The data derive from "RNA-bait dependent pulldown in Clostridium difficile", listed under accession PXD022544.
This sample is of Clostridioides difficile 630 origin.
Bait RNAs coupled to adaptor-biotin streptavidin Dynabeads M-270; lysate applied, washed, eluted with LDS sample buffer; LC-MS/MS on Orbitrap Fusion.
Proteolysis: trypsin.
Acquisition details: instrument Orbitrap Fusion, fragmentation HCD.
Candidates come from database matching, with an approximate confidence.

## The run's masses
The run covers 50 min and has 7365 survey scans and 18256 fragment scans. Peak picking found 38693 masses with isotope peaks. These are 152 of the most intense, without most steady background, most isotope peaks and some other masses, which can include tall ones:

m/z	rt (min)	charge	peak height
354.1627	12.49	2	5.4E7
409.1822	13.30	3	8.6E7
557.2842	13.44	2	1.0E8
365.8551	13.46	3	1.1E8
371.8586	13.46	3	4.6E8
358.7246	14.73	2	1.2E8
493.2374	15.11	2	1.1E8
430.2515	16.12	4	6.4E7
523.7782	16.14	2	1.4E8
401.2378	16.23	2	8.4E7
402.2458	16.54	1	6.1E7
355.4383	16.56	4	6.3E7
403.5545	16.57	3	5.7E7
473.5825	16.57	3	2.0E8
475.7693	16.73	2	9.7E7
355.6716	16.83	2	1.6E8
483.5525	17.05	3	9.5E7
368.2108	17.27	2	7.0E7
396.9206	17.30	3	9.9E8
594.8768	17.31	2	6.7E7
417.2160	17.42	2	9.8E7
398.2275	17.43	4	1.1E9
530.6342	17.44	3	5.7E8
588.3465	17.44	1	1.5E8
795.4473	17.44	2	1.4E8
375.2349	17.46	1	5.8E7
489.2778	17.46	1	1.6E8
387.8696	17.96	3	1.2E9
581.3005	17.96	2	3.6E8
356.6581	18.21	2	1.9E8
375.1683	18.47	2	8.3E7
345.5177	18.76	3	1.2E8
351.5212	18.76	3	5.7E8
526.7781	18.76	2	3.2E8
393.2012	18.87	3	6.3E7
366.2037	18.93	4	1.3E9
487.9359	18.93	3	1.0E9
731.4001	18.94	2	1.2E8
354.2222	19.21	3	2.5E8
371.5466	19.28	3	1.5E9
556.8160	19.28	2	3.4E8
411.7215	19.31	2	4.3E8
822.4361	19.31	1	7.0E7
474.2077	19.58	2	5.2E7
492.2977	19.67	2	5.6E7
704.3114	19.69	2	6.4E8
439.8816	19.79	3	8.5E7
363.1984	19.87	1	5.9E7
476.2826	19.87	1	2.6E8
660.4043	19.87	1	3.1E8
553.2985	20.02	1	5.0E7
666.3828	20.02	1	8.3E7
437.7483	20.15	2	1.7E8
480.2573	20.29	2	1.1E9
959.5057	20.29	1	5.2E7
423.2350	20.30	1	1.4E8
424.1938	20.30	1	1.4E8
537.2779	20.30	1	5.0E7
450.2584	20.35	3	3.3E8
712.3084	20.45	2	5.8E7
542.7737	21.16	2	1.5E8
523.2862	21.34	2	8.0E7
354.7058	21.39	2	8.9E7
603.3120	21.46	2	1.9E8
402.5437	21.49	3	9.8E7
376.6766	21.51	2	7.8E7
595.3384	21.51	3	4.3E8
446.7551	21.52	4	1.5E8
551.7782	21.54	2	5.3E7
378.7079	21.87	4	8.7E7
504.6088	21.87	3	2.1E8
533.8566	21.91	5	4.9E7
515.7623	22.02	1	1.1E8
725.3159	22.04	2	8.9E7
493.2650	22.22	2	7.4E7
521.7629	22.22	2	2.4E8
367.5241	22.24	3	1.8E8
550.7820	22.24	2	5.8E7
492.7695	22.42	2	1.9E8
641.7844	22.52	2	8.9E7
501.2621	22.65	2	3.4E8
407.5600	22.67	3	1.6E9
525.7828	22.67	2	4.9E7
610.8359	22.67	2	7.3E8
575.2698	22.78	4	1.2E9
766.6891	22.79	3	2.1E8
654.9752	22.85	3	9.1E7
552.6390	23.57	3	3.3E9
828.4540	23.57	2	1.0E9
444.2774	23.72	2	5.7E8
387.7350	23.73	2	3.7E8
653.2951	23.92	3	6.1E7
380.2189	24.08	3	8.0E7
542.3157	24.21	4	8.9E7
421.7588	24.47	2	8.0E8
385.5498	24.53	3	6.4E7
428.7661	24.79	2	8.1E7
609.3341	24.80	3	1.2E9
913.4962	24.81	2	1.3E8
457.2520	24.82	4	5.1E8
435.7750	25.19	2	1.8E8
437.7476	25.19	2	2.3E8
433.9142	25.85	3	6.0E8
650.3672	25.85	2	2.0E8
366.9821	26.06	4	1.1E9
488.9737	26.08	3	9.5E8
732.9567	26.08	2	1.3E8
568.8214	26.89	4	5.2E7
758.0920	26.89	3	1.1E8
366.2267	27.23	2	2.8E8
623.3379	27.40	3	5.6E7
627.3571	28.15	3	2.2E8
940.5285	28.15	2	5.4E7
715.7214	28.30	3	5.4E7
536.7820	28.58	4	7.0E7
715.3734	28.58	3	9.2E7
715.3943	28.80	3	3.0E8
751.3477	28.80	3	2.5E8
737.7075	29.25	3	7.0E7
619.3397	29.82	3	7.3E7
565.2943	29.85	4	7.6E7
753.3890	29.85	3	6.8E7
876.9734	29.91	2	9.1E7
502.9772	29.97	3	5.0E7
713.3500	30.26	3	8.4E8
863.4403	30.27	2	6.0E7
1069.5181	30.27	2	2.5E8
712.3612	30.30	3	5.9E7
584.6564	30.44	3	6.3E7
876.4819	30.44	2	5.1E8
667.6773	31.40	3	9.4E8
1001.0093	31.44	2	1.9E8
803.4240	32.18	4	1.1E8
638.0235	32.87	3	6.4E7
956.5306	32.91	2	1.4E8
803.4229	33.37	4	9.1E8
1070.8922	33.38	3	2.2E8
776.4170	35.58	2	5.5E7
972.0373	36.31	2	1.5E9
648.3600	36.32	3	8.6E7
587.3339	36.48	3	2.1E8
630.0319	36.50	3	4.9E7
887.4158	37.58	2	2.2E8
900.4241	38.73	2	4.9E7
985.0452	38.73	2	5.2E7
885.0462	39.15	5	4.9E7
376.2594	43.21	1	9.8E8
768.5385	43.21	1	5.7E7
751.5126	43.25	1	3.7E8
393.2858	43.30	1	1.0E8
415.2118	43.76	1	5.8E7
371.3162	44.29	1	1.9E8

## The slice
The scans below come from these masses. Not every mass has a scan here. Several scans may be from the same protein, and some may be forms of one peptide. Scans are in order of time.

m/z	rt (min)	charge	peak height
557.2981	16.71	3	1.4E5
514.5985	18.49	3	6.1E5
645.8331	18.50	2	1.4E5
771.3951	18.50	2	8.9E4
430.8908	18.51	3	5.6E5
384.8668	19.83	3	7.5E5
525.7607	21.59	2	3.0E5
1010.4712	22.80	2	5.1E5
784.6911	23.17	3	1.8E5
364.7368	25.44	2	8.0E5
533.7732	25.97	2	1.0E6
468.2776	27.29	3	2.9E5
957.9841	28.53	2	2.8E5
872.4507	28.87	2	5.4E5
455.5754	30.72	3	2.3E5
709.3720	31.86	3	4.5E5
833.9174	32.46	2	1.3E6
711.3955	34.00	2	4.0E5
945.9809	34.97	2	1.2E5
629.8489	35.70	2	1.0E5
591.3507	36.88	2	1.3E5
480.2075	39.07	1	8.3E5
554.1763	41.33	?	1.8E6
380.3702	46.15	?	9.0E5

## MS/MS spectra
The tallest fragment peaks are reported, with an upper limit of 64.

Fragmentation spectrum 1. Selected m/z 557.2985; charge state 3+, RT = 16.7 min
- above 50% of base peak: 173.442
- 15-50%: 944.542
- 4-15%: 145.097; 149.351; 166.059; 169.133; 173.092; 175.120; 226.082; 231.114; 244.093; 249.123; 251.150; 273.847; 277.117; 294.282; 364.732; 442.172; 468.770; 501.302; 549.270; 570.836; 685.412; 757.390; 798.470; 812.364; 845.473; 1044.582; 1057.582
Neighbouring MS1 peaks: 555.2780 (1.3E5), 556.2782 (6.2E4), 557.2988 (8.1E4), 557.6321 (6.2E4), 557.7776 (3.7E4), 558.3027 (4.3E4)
Labelled peaks: y4 (501.302), y7 (845.473), y8 (944.542), y10^2+ (570.836), b2 (173.092), a2 (145.097)
Leading candidate: ATNENPVVDTKPEKK
Probability correct: 90%
Protein: DNA FtsK/SpoIIIE translocase (ftsK, Q18BI9)

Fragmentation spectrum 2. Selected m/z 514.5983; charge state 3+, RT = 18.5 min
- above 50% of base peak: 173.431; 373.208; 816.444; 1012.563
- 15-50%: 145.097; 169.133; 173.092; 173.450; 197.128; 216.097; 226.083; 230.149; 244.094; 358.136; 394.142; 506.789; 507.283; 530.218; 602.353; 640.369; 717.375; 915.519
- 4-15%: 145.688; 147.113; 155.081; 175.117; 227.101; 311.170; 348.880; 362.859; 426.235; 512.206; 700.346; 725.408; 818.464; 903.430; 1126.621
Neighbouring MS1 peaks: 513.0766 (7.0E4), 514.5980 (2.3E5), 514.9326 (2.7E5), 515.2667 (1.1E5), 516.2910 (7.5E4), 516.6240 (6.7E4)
Compared with scan 1, this peptide measures about 128.10 Da lighter. Shared peaks include scan 1's b2. Moved by the same mass, divided by the ion's charge: that scan's y4 to 373.208 (y3 here), y7 to 717.375 (y6 here), y8 to 816.444 (y7 here), y10^2+ to 506.789 (y9^2+ here).
Labelled peaks: y1 (147.113), y3 (373.208), y5 (602.353), y6 (717.375), y7 (816.444), y8 (915.519), y9 (1012.563), y9^2+ (506.789), y10 (1126.621), b2 (173.092), b5 (530.218), y6-17 (700.346), b2-18 (155.081), b5-18 (512.206), a2 (145.097), internal PV-28 (169.133), internal PV (197.128), internal TN (216.097), internal NE-18 (226.083), internal PE (227.101), internal TK (230.149), internal NE (244.094), internal NPV (311.170), internal NEN (358.136), internal PVVDTK (640.369)
Leading candidate: ATNENPVVDTKPEK
Probability correct: 99%
Protein: DNA FtsK/SpoIIIE translocase (ftsK, Q18BI9)

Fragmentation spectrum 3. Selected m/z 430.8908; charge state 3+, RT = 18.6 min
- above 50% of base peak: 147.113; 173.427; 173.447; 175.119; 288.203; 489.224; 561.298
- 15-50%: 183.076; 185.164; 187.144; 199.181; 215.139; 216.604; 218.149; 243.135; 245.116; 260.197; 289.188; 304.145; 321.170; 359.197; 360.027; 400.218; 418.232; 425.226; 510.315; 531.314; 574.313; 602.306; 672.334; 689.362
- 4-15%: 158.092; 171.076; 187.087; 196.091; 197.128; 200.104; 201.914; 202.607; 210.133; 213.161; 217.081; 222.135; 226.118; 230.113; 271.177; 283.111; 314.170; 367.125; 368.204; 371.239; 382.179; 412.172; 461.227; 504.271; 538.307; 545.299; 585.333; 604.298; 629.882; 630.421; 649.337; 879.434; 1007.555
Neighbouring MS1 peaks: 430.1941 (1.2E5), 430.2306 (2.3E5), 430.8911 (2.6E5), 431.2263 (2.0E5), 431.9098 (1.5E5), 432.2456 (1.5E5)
Labelled peaks: y1 (175.119), y2 (288.203), y4 (504.271), y5 (561.298), y6 (689.362), b2 (304.145), b3^2+ (216.604), b4 (489.224), b4^2+ (245.116), b5 (602.306), y1-17 (158.092), y2-17 (271.177), y3-17 (400.218), y6-17 (672.334), b3-64 (368.204), b4-64 (425.226), b5-64 (538.307), a4 (461.227), a5 (574.313)
Leading candidate: RM[+15.9949]QGLQGSEIR
Probability correct: 99%
Protein: Aminotransferase (CD630_36640, Q181R8)

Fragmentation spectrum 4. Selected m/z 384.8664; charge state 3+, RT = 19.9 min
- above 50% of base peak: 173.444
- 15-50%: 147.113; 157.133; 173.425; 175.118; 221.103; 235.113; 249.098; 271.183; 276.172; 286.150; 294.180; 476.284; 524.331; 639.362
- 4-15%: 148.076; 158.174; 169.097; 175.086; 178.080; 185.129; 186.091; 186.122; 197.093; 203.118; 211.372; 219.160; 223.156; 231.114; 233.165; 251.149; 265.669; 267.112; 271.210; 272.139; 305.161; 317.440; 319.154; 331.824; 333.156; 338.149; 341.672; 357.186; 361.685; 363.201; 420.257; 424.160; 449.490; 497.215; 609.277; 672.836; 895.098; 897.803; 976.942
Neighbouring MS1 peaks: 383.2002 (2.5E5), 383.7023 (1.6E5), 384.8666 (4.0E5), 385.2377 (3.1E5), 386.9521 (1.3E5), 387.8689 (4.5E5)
Labelled peaks: no ion series assigned
Leading candidate: no reliable match

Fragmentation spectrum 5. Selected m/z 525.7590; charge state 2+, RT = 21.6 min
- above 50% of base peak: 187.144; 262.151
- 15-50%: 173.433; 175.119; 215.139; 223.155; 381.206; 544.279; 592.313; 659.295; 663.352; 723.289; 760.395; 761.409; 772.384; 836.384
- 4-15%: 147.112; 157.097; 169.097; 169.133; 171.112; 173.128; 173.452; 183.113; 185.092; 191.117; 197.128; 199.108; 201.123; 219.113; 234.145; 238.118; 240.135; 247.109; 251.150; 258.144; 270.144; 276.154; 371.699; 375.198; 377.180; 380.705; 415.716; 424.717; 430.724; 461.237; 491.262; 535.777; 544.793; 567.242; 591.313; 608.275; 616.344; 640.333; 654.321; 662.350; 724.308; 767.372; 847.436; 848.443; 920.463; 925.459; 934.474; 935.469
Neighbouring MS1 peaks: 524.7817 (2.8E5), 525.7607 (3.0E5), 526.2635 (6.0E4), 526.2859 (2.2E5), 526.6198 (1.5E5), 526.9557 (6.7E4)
Labelled peaks: y1 (147.112), y2 (276.154), y5 (461.237), y6 (608.275), y7 (723.289), y8 (836.384), b2 (215.139), y2-18 (258.144), y7-64 (659.295), y8-64 (772.384), b2-18 (197.128), b7-64 (640.333), a2 (187.144)
Leading candidate: TILDM[+15.9949]GGAEK
Probability correct: 99%
Protein: DNA FtsK/SpoIIIE translocase (ftsK, Q18BI9)

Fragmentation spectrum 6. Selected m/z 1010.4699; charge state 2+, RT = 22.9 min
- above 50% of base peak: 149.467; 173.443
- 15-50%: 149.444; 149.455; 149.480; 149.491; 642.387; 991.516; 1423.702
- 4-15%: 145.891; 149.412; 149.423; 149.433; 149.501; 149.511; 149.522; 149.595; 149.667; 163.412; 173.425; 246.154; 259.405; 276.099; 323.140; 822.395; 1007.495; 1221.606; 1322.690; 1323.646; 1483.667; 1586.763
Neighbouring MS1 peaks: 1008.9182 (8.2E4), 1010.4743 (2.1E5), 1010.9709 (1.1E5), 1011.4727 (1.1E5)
Labelled peaks: y5 (642.387), y8 (991.516), y10 (1221.606), y12 (1423.702), y13 (1586.763)
Leading candidate: SAM[+15.9949]QYTTTEGYEPLREK
Probability correct: 90%
Protein: Aminotransferase (CD630_36640, Q181R8)

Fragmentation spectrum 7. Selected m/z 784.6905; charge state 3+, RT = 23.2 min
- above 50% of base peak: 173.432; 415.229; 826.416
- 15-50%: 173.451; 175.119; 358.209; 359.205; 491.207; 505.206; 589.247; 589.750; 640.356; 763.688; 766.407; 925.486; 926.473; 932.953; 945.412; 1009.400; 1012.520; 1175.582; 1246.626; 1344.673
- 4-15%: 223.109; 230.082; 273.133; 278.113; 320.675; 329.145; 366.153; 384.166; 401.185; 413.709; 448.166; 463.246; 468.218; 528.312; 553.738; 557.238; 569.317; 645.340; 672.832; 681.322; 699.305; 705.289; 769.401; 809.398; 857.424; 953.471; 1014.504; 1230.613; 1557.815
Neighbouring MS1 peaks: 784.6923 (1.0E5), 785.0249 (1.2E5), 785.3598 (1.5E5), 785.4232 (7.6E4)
Labelled peaks: no ion series assigned
Leading candidate: unassigned

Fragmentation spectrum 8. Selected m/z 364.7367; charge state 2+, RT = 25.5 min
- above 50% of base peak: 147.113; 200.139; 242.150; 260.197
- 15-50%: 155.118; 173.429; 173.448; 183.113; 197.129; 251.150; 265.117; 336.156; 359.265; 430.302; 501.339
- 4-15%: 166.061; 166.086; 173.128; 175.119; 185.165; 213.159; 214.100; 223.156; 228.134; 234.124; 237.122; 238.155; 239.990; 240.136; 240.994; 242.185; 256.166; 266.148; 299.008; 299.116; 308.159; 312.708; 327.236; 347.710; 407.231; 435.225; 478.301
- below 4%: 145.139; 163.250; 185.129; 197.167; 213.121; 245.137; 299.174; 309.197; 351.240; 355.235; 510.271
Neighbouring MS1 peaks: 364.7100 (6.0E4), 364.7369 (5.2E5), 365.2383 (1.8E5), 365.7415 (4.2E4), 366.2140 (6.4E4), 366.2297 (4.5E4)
Labelled peaks: y1 (147.113), y2 (260.197), y3 (359.265), y4 (430.302), y5 (501.339), b2 (228.134), b3 (299.174), y2-18 (242.185), a2 (200.139), internal IA (185.129), internal VL-28 (185.165), internal VL (213.159), internal AAV (242.150), internal IAA (256.166), internal IAAV (355.235)
Leading candidate: NIAAVLK
Probability correct: 95%
Protein: Aminotransferase (CD630_36640, Q181R8)

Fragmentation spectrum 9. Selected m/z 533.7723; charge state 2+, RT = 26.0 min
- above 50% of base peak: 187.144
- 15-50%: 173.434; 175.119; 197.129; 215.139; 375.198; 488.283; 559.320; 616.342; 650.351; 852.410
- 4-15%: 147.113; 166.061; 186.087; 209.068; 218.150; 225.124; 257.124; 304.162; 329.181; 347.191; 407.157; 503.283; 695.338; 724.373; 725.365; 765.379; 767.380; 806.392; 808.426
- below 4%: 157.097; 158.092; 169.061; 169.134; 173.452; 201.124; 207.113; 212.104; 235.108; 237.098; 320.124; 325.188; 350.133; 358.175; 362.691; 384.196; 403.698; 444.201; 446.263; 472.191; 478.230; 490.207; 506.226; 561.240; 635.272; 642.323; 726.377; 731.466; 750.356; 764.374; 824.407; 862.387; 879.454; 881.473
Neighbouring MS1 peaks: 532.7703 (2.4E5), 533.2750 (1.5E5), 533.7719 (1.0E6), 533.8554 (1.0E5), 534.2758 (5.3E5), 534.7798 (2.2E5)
Labelled peaks: y1 (147.113), y2 (218.150), y3 (347.191), y4 (446.263), y5 (503.283), y6 (650.351), y7 (765.379), y8 (852.410), b2 (215.139), y2-17 (201.124), y3-18 (329.181), b2-18 (197.129), a2 (187.144), internal GV (157.097), internal DFG (320.124), internal SDF (350.133), internal SDFG (407.157)
Leading candidate: TLSDFGVEAK
Probability correct: 99%
Protein: DNA FtsK/SpoIIIE translocase (ftsK, Q18BI9)

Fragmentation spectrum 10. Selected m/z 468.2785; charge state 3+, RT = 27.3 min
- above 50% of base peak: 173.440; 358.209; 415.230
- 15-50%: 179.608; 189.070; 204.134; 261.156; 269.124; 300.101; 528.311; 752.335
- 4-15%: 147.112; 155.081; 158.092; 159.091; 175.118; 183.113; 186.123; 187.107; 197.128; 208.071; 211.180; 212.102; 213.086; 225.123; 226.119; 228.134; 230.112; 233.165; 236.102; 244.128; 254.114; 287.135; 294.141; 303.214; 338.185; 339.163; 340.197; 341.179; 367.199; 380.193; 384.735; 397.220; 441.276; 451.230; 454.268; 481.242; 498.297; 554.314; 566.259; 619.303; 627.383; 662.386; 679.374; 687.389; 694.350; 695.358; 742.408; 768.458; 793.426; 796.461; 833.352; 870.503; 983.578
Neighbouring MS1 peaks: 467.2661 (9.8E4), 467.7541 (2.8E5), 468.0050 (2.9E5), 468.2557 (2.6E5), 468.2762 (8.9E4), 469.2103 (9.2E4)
Labelled peaks: no ion series assigned
Leading candidate: no peptide assigned

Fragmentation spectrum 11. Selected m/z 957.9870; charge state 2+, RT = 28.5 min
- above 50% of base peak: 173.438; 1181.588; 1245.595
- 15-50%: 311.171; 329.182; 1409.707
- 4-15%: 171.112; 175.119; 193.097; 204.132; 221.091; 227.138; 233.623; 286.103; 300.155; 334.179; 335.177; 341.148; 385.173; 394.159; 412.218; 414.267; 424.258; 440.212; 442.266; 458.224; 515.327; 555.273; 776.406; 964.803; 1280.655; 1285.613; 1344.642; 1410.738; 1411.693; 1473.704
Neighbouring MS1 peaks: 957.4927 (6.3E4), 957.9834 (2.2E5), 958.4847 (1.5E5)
Labelled peaks: y1 (175.119), y7 (776.406), y11 (1245.595), y12 (1344.642), y13 (1473.704), b4 (329.182), b5 (442.266), y11-64 (1181.588), y12-64 (1280.655), y13-64 (1409.707), b4-18 (311.171), b5-18 (424.258), internal GIE (300.155), internal PNE (341.148), internal EVPN (440.212)
Leading candidate: SAIGIEVPNEEAQM[+15.9949]VGVR
Probability correct: 90%
Protein: DNA FtsK/SpoIIIE translocase (ftsK, Q18BI9)

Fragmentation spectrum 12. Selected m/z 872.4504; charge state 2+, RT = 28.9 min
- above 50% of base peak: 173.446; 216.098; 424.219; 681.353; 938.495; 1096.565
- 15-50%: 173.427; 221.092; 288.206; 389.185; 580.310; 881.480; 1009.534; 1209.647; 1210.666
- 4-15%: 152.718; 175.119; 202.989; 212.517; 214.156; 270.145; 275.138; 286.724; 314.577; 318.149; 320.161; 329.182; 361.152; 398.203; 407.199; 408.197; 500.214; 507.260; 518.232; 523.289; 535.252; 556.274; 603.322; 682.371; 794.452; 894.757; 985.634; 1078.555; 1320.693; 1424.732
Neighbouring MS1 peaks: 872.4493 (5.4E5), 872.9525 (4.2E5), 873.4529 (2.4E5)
Labelled peaks: y4 (424.219), y5 (523.289), y6 (580.310), y7 (681.353), y8 (794.452), y9 (881.480), y10 (938.495), y11 (1009.534), y12 (1096.565), y13 (1209.647), y15 (1424.732), b2 (221.092), b3 (320.161), b4 (407.199), b5 (535.252), b14 (1320.693), y12-18 (1078.555), b4-18 (389.185), b5-17 (518.232), a5 (507.260), internal SQ (216.098), internal SQI (329.182)
Leading candidate: YGVSQISAGSLTGVGGYK
Probability correct: 99%
Protein: Thiamine biosynthesis protein ThiH (thiH, Q185U4)

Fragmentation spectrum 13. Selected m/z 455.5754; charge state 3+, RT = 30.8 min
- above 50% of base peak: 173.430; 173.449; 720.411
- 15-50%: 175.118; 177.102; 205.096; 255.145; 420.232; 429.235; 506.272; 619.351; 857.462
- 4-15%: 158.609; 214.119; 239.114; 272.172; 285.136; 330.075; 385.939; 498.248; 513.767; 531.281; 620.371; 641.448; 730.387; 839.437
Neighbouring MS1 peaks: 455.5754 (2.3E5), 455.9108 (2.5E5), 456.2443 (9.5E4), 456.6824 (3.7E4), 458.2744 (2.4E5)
Labelled peaks: y1 (175.118), y2 (272.172), y4 (506.272), y5 (619.351), y6 (720.411), y7 (857.462), y7^2+ (429.235), y9^2+ (531.281), b2 (205.096), y2-17 (255.145), y7-18^2+ (420.232), a2 (177.102), internal GVG (214.119), internal HT (239.114), internal FH (285.136)
Leading candidate: FGVGFHTISFPR
Probability correct: 99%
Protein: Thiamine biosynthesis protein ThiH (thiH, Q185U4)

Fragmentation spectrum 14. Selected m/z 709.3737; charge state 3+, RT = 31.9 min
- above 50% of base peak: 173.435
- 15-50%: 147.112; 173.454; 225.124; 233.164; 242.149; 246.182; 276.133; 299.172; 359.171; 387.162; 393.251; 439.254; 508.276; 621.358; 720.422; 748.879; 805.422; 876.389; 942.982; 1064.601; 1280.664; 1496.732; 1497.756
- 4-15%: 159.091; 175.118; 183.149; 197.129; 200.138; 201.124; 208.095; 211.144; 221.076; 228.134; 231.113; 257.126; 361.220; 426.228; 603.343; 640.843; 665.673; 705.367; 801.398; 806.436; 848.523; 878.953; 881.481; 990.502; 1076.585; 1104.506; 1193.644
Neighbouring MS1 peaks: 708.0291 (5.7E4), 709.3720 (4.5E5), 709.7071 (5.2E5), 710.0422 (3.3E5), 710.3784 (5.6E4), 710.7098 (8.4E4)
Labelled peaks: y1 (147.112), y2 (246.182), y3 (393.251), y3^2+ (197.129), y4 (508.276), y5 (621.358), y6 (720.422), y7 (848.523), y9 (1064.601), y10 (1193.644), y11 (1280.664), y11^2+ (640.843), y12^2+ (705.367), y13 (1496.732), y13^2+ (748.879), y14^2+ (805.422), y15^2+ (878.953), y17^2+ (942.982), b2 (242.149), b3 (299.172), b18^2+ (990.502), y5-18 (603.343), b2-17 (225.124), b15-17^2+ (801.398), internal IS (201.124), internal QGA (257.126), internal GAF (276.133)
Leading candidate: LQGAFISESESEKVIDFVK
Probability correct: 99%
Protein: DNA FtsK/SpoIIIE translocase (ftsK, Q18BI9)

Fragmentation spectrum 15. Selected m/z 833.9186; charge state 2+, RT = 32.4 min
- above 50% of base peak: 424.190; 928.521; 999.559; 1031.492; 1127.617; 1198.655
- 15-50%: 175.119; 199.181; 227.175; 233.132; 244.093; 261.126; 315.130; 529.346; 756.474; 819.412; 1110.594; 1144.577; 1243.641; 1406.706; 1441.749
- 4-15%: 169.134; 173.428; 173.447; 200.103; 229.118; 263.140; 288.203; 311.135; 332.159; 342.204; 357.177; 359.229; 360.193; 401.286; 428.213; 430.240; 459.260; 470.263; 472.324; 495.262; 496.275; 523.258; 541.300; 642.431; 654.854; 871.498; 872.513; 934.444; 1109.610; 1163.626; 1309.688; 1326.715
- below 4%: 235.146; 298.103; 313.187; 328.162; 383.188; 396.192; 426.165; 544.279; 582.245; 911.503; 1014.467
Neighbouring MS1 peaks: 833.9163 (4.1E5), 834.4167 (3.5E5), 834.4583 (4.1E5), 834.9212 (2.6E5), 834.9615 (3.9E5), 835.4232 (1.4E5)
Labelled peaks: y1 (175.119), y4 (430.240), y5 (544.279), y7 (819.412), y8 (934.444), y9 (1031.492), y10 (1144.577), y11 (1243.641), y12 (1406.706), b2 (261.126), b3 (424.190), b4 (523.258), y9-17 (1014.467), b3-64 (360.193), b4-64 (459.260), a2 (233.132), a3 (396.192), a4 (495.262)
Leading candidate: M[+15.9949]IYVIPDFQNPTGR
Probability correct: 99%
Protein: Aminotransferase (CD630_36640, Q181R8)
Another precursor seems to contribute: LLDQAQAGDNIGALLR, 2+, precursor 834.46. Ions: b2 (227.175), y2 (288.203), b3 (342.204), y3 (401.286), b4 (470.263), y4 (472.324), y5 (529.346), b5 (541.300), y6 (642.431), y7 (756.474), y8 (871.498), y9 (928.521), y10 (999.559), y11 (1127.617), y12 (1198.655), y13 (1326.715)

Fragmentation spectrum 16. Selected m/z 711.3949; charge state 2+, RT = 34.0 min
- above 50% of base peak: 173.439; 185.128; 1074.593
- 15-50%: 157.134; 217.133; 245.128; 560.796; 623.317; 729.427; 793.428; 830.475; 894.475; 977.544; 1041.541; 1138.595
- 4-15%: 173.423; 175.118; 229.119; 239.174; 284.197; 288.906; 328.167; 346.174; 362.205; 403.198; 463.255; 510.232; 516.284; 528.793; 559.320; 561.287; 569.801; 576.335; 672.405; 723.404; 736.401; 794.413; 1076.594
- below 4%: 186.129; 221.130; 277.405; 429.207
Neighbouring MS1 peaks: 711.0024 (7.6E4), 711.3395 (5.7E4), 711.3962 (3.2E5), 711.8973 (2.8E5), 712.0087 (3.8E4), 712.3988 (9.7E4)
Labelled peaks: y1 (175.118), y4 (510.232), y5 (623.317), y6 (736.401), y7 (793.428), y8 (894.475), y9 (1041.541), y10 (1138.595), y10^2+ (569.801), b2 (185.128), b3 (284.197), y3-17 (346.174), y5-64 (559.320), y6-64 (672.405), y7-64 (729.427), y8-64 (830.475), y9-64 (977.544), y10-64 (1074.593), y10-18^2+ (560.796), y10-17^2+ (561.287), a2 (157.134), internal PF-28 (217.133), internal PF (245.128), internal PFTG (403.198), internal PFTGI (516.284)
Leading candidate: LAVPFTGIIM[+15.9949]STR
Probability correct: 99%
Protein: Thiamine biosynthesis protein ThiH (thiH, Q185U4)

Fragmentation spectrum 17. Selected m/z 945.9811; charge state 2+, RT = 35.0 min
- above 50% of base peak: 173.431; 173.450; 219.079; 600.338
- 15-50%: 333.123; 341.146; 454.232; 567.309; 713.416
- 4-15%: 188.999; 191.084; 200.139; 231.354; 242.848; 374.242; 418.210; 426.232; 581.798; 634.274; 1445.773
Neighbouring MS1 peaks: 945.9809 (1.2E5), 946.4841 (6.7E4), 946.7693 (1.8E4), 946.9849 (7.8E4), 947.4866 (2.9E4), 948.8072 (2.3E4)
Labelled peaks: y3 (374.242), y5 (600.338), y6 (713.416), y12 (1445.773), b2 (219.079), b3 (333.123), a2 (191.084), internal PEN (341.146), internal LPEN (454.232)
Leading candidate: M[+15.9949]ANIFDEEIVLPENLK
Probability correct: 90%
Protein: Radical SAM-family protein (CD630_27490, Q183I6)

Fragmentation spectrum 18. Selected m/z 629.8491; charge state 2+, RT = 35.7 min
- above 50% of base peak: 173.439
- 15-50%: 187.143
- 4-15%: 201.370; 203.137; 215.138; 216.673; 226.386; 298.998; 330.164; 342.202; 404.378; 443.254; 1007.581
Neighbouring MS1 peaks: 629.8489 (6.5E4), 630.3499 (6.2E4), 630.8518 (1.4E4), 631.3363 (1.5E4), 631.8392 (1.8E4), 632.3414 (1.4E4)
Labelled peaks: y2 (203.137), b2 (215.138), b3 (330.164), b4 (443.254), a2 (187.143), internal IDL (342.202)
Leading candidate: TIDLLVDNATIA
Probability correct: 90%
Protein: Trigger factor (tig, Q180E9)

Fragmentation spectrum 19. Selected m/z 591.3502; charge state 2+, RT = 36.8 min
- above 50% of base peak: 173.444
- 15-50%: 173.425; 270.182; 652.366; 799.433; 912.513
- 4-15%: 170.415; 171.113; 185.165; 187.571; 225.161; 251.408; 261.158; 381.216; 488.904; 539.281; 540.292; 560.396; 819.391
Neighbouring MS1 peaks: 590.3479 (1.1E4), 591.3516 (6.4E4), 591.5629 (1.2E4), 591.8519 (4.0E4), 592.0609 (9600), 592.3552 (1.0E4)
Labelled peaks: y3 (381.216), y5 (539.281), y6 (652.366), y7 (799.433), y8 (912.513), b2 (171.113), b3 (270.182), internal IF (261.158)
Leading candidate: GLVIFLGTFSK
Probability correct: 99%
Protein: Aminotransferase (CD630_36640, Q181R8)

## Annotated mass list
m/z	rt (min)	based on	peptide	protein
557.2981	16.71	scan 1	ATNENPVVDTKPEKK	ftsK
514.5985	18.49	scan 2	ATNENPVVDTKPEK	ftsK
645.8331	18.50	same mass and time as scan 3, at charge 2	RM[+15.9949]QGLQGSEIR	Aminotransferase (Q181R8)
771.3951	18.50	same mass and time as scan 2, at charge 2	ATNENPVVDTKPEK	ftsK
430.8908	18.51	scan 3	RM[+15.9949]QGLQGSEIR	Aminotransferase (Q181R8)
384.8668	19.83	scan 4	not assigned	-
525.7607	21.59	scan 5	TILDM[+15.9949]GGAEK	ftsK
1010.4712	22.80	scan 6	SAM[+15.9949]QYTTTEGYEPLREK	Aminotransferase (Q181R8)
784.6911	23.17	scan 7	not assigned	-
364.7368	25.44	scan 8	NIAAVLK	Aminotransferase (Q181R8)
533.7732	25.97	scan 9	TLSDFGVEAK	ftsK
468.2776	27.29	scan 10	not assigned	-
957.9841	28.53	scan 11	SAIGIEVPNEEAQM[+15.9949]VGVR	ftsK
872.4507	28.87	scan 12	YGVSQISAGSLTGVGGYK	thiH
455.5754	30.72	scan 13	FGVGFHTISFPR	thiH
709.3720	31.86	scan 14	LQGAFISESESEKVIDFVK	ftsK
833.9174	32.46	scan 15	M[+15.9949]IYVIPDFQNPTGR	Aminotransferase (Q181R8)
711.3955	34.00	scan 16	LAVPFTGIIM[+15.9949]STR	thiH
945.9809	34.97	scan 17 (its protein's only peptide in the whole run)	M[+15.9949]ANIFDEEIVLPENLK	Radical SAM-family protein (Q183I6) (rests on one peptide)
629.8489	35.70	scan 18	TIDLLVDNATIA	tig
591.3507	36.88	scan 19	GLVIFLGTFSK	Aminotransferase (Q181R8)
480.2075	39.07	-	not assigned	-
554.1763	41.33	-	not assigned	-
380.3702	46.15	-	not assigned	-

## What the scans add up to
- Scans 1, 2, 5, 9, 11 and 14: 6 peptides of DNA FtsK/SpoIIIE translocase (ftsK, Q18BI9). These scans cover residues 291-305, 368-377, 429-446, 658-667 and 687-705 of its 803 residues.
- Scans 3, 6, 8, 15 and 19: 5 peptides of Aminotransferase (CD630_36640, Q181R8). These scans cover residues 8-18, 61-77, 167-180, 227-237 and 385-391 of its 398 residues.
- Scans 12, 13 and 16: 3 peptides of Thiamine biosynthesis protein ThiH (thiH, Q185U4). These scans cover residues 254-265, 295-307 and 319-336 of its 458 residues.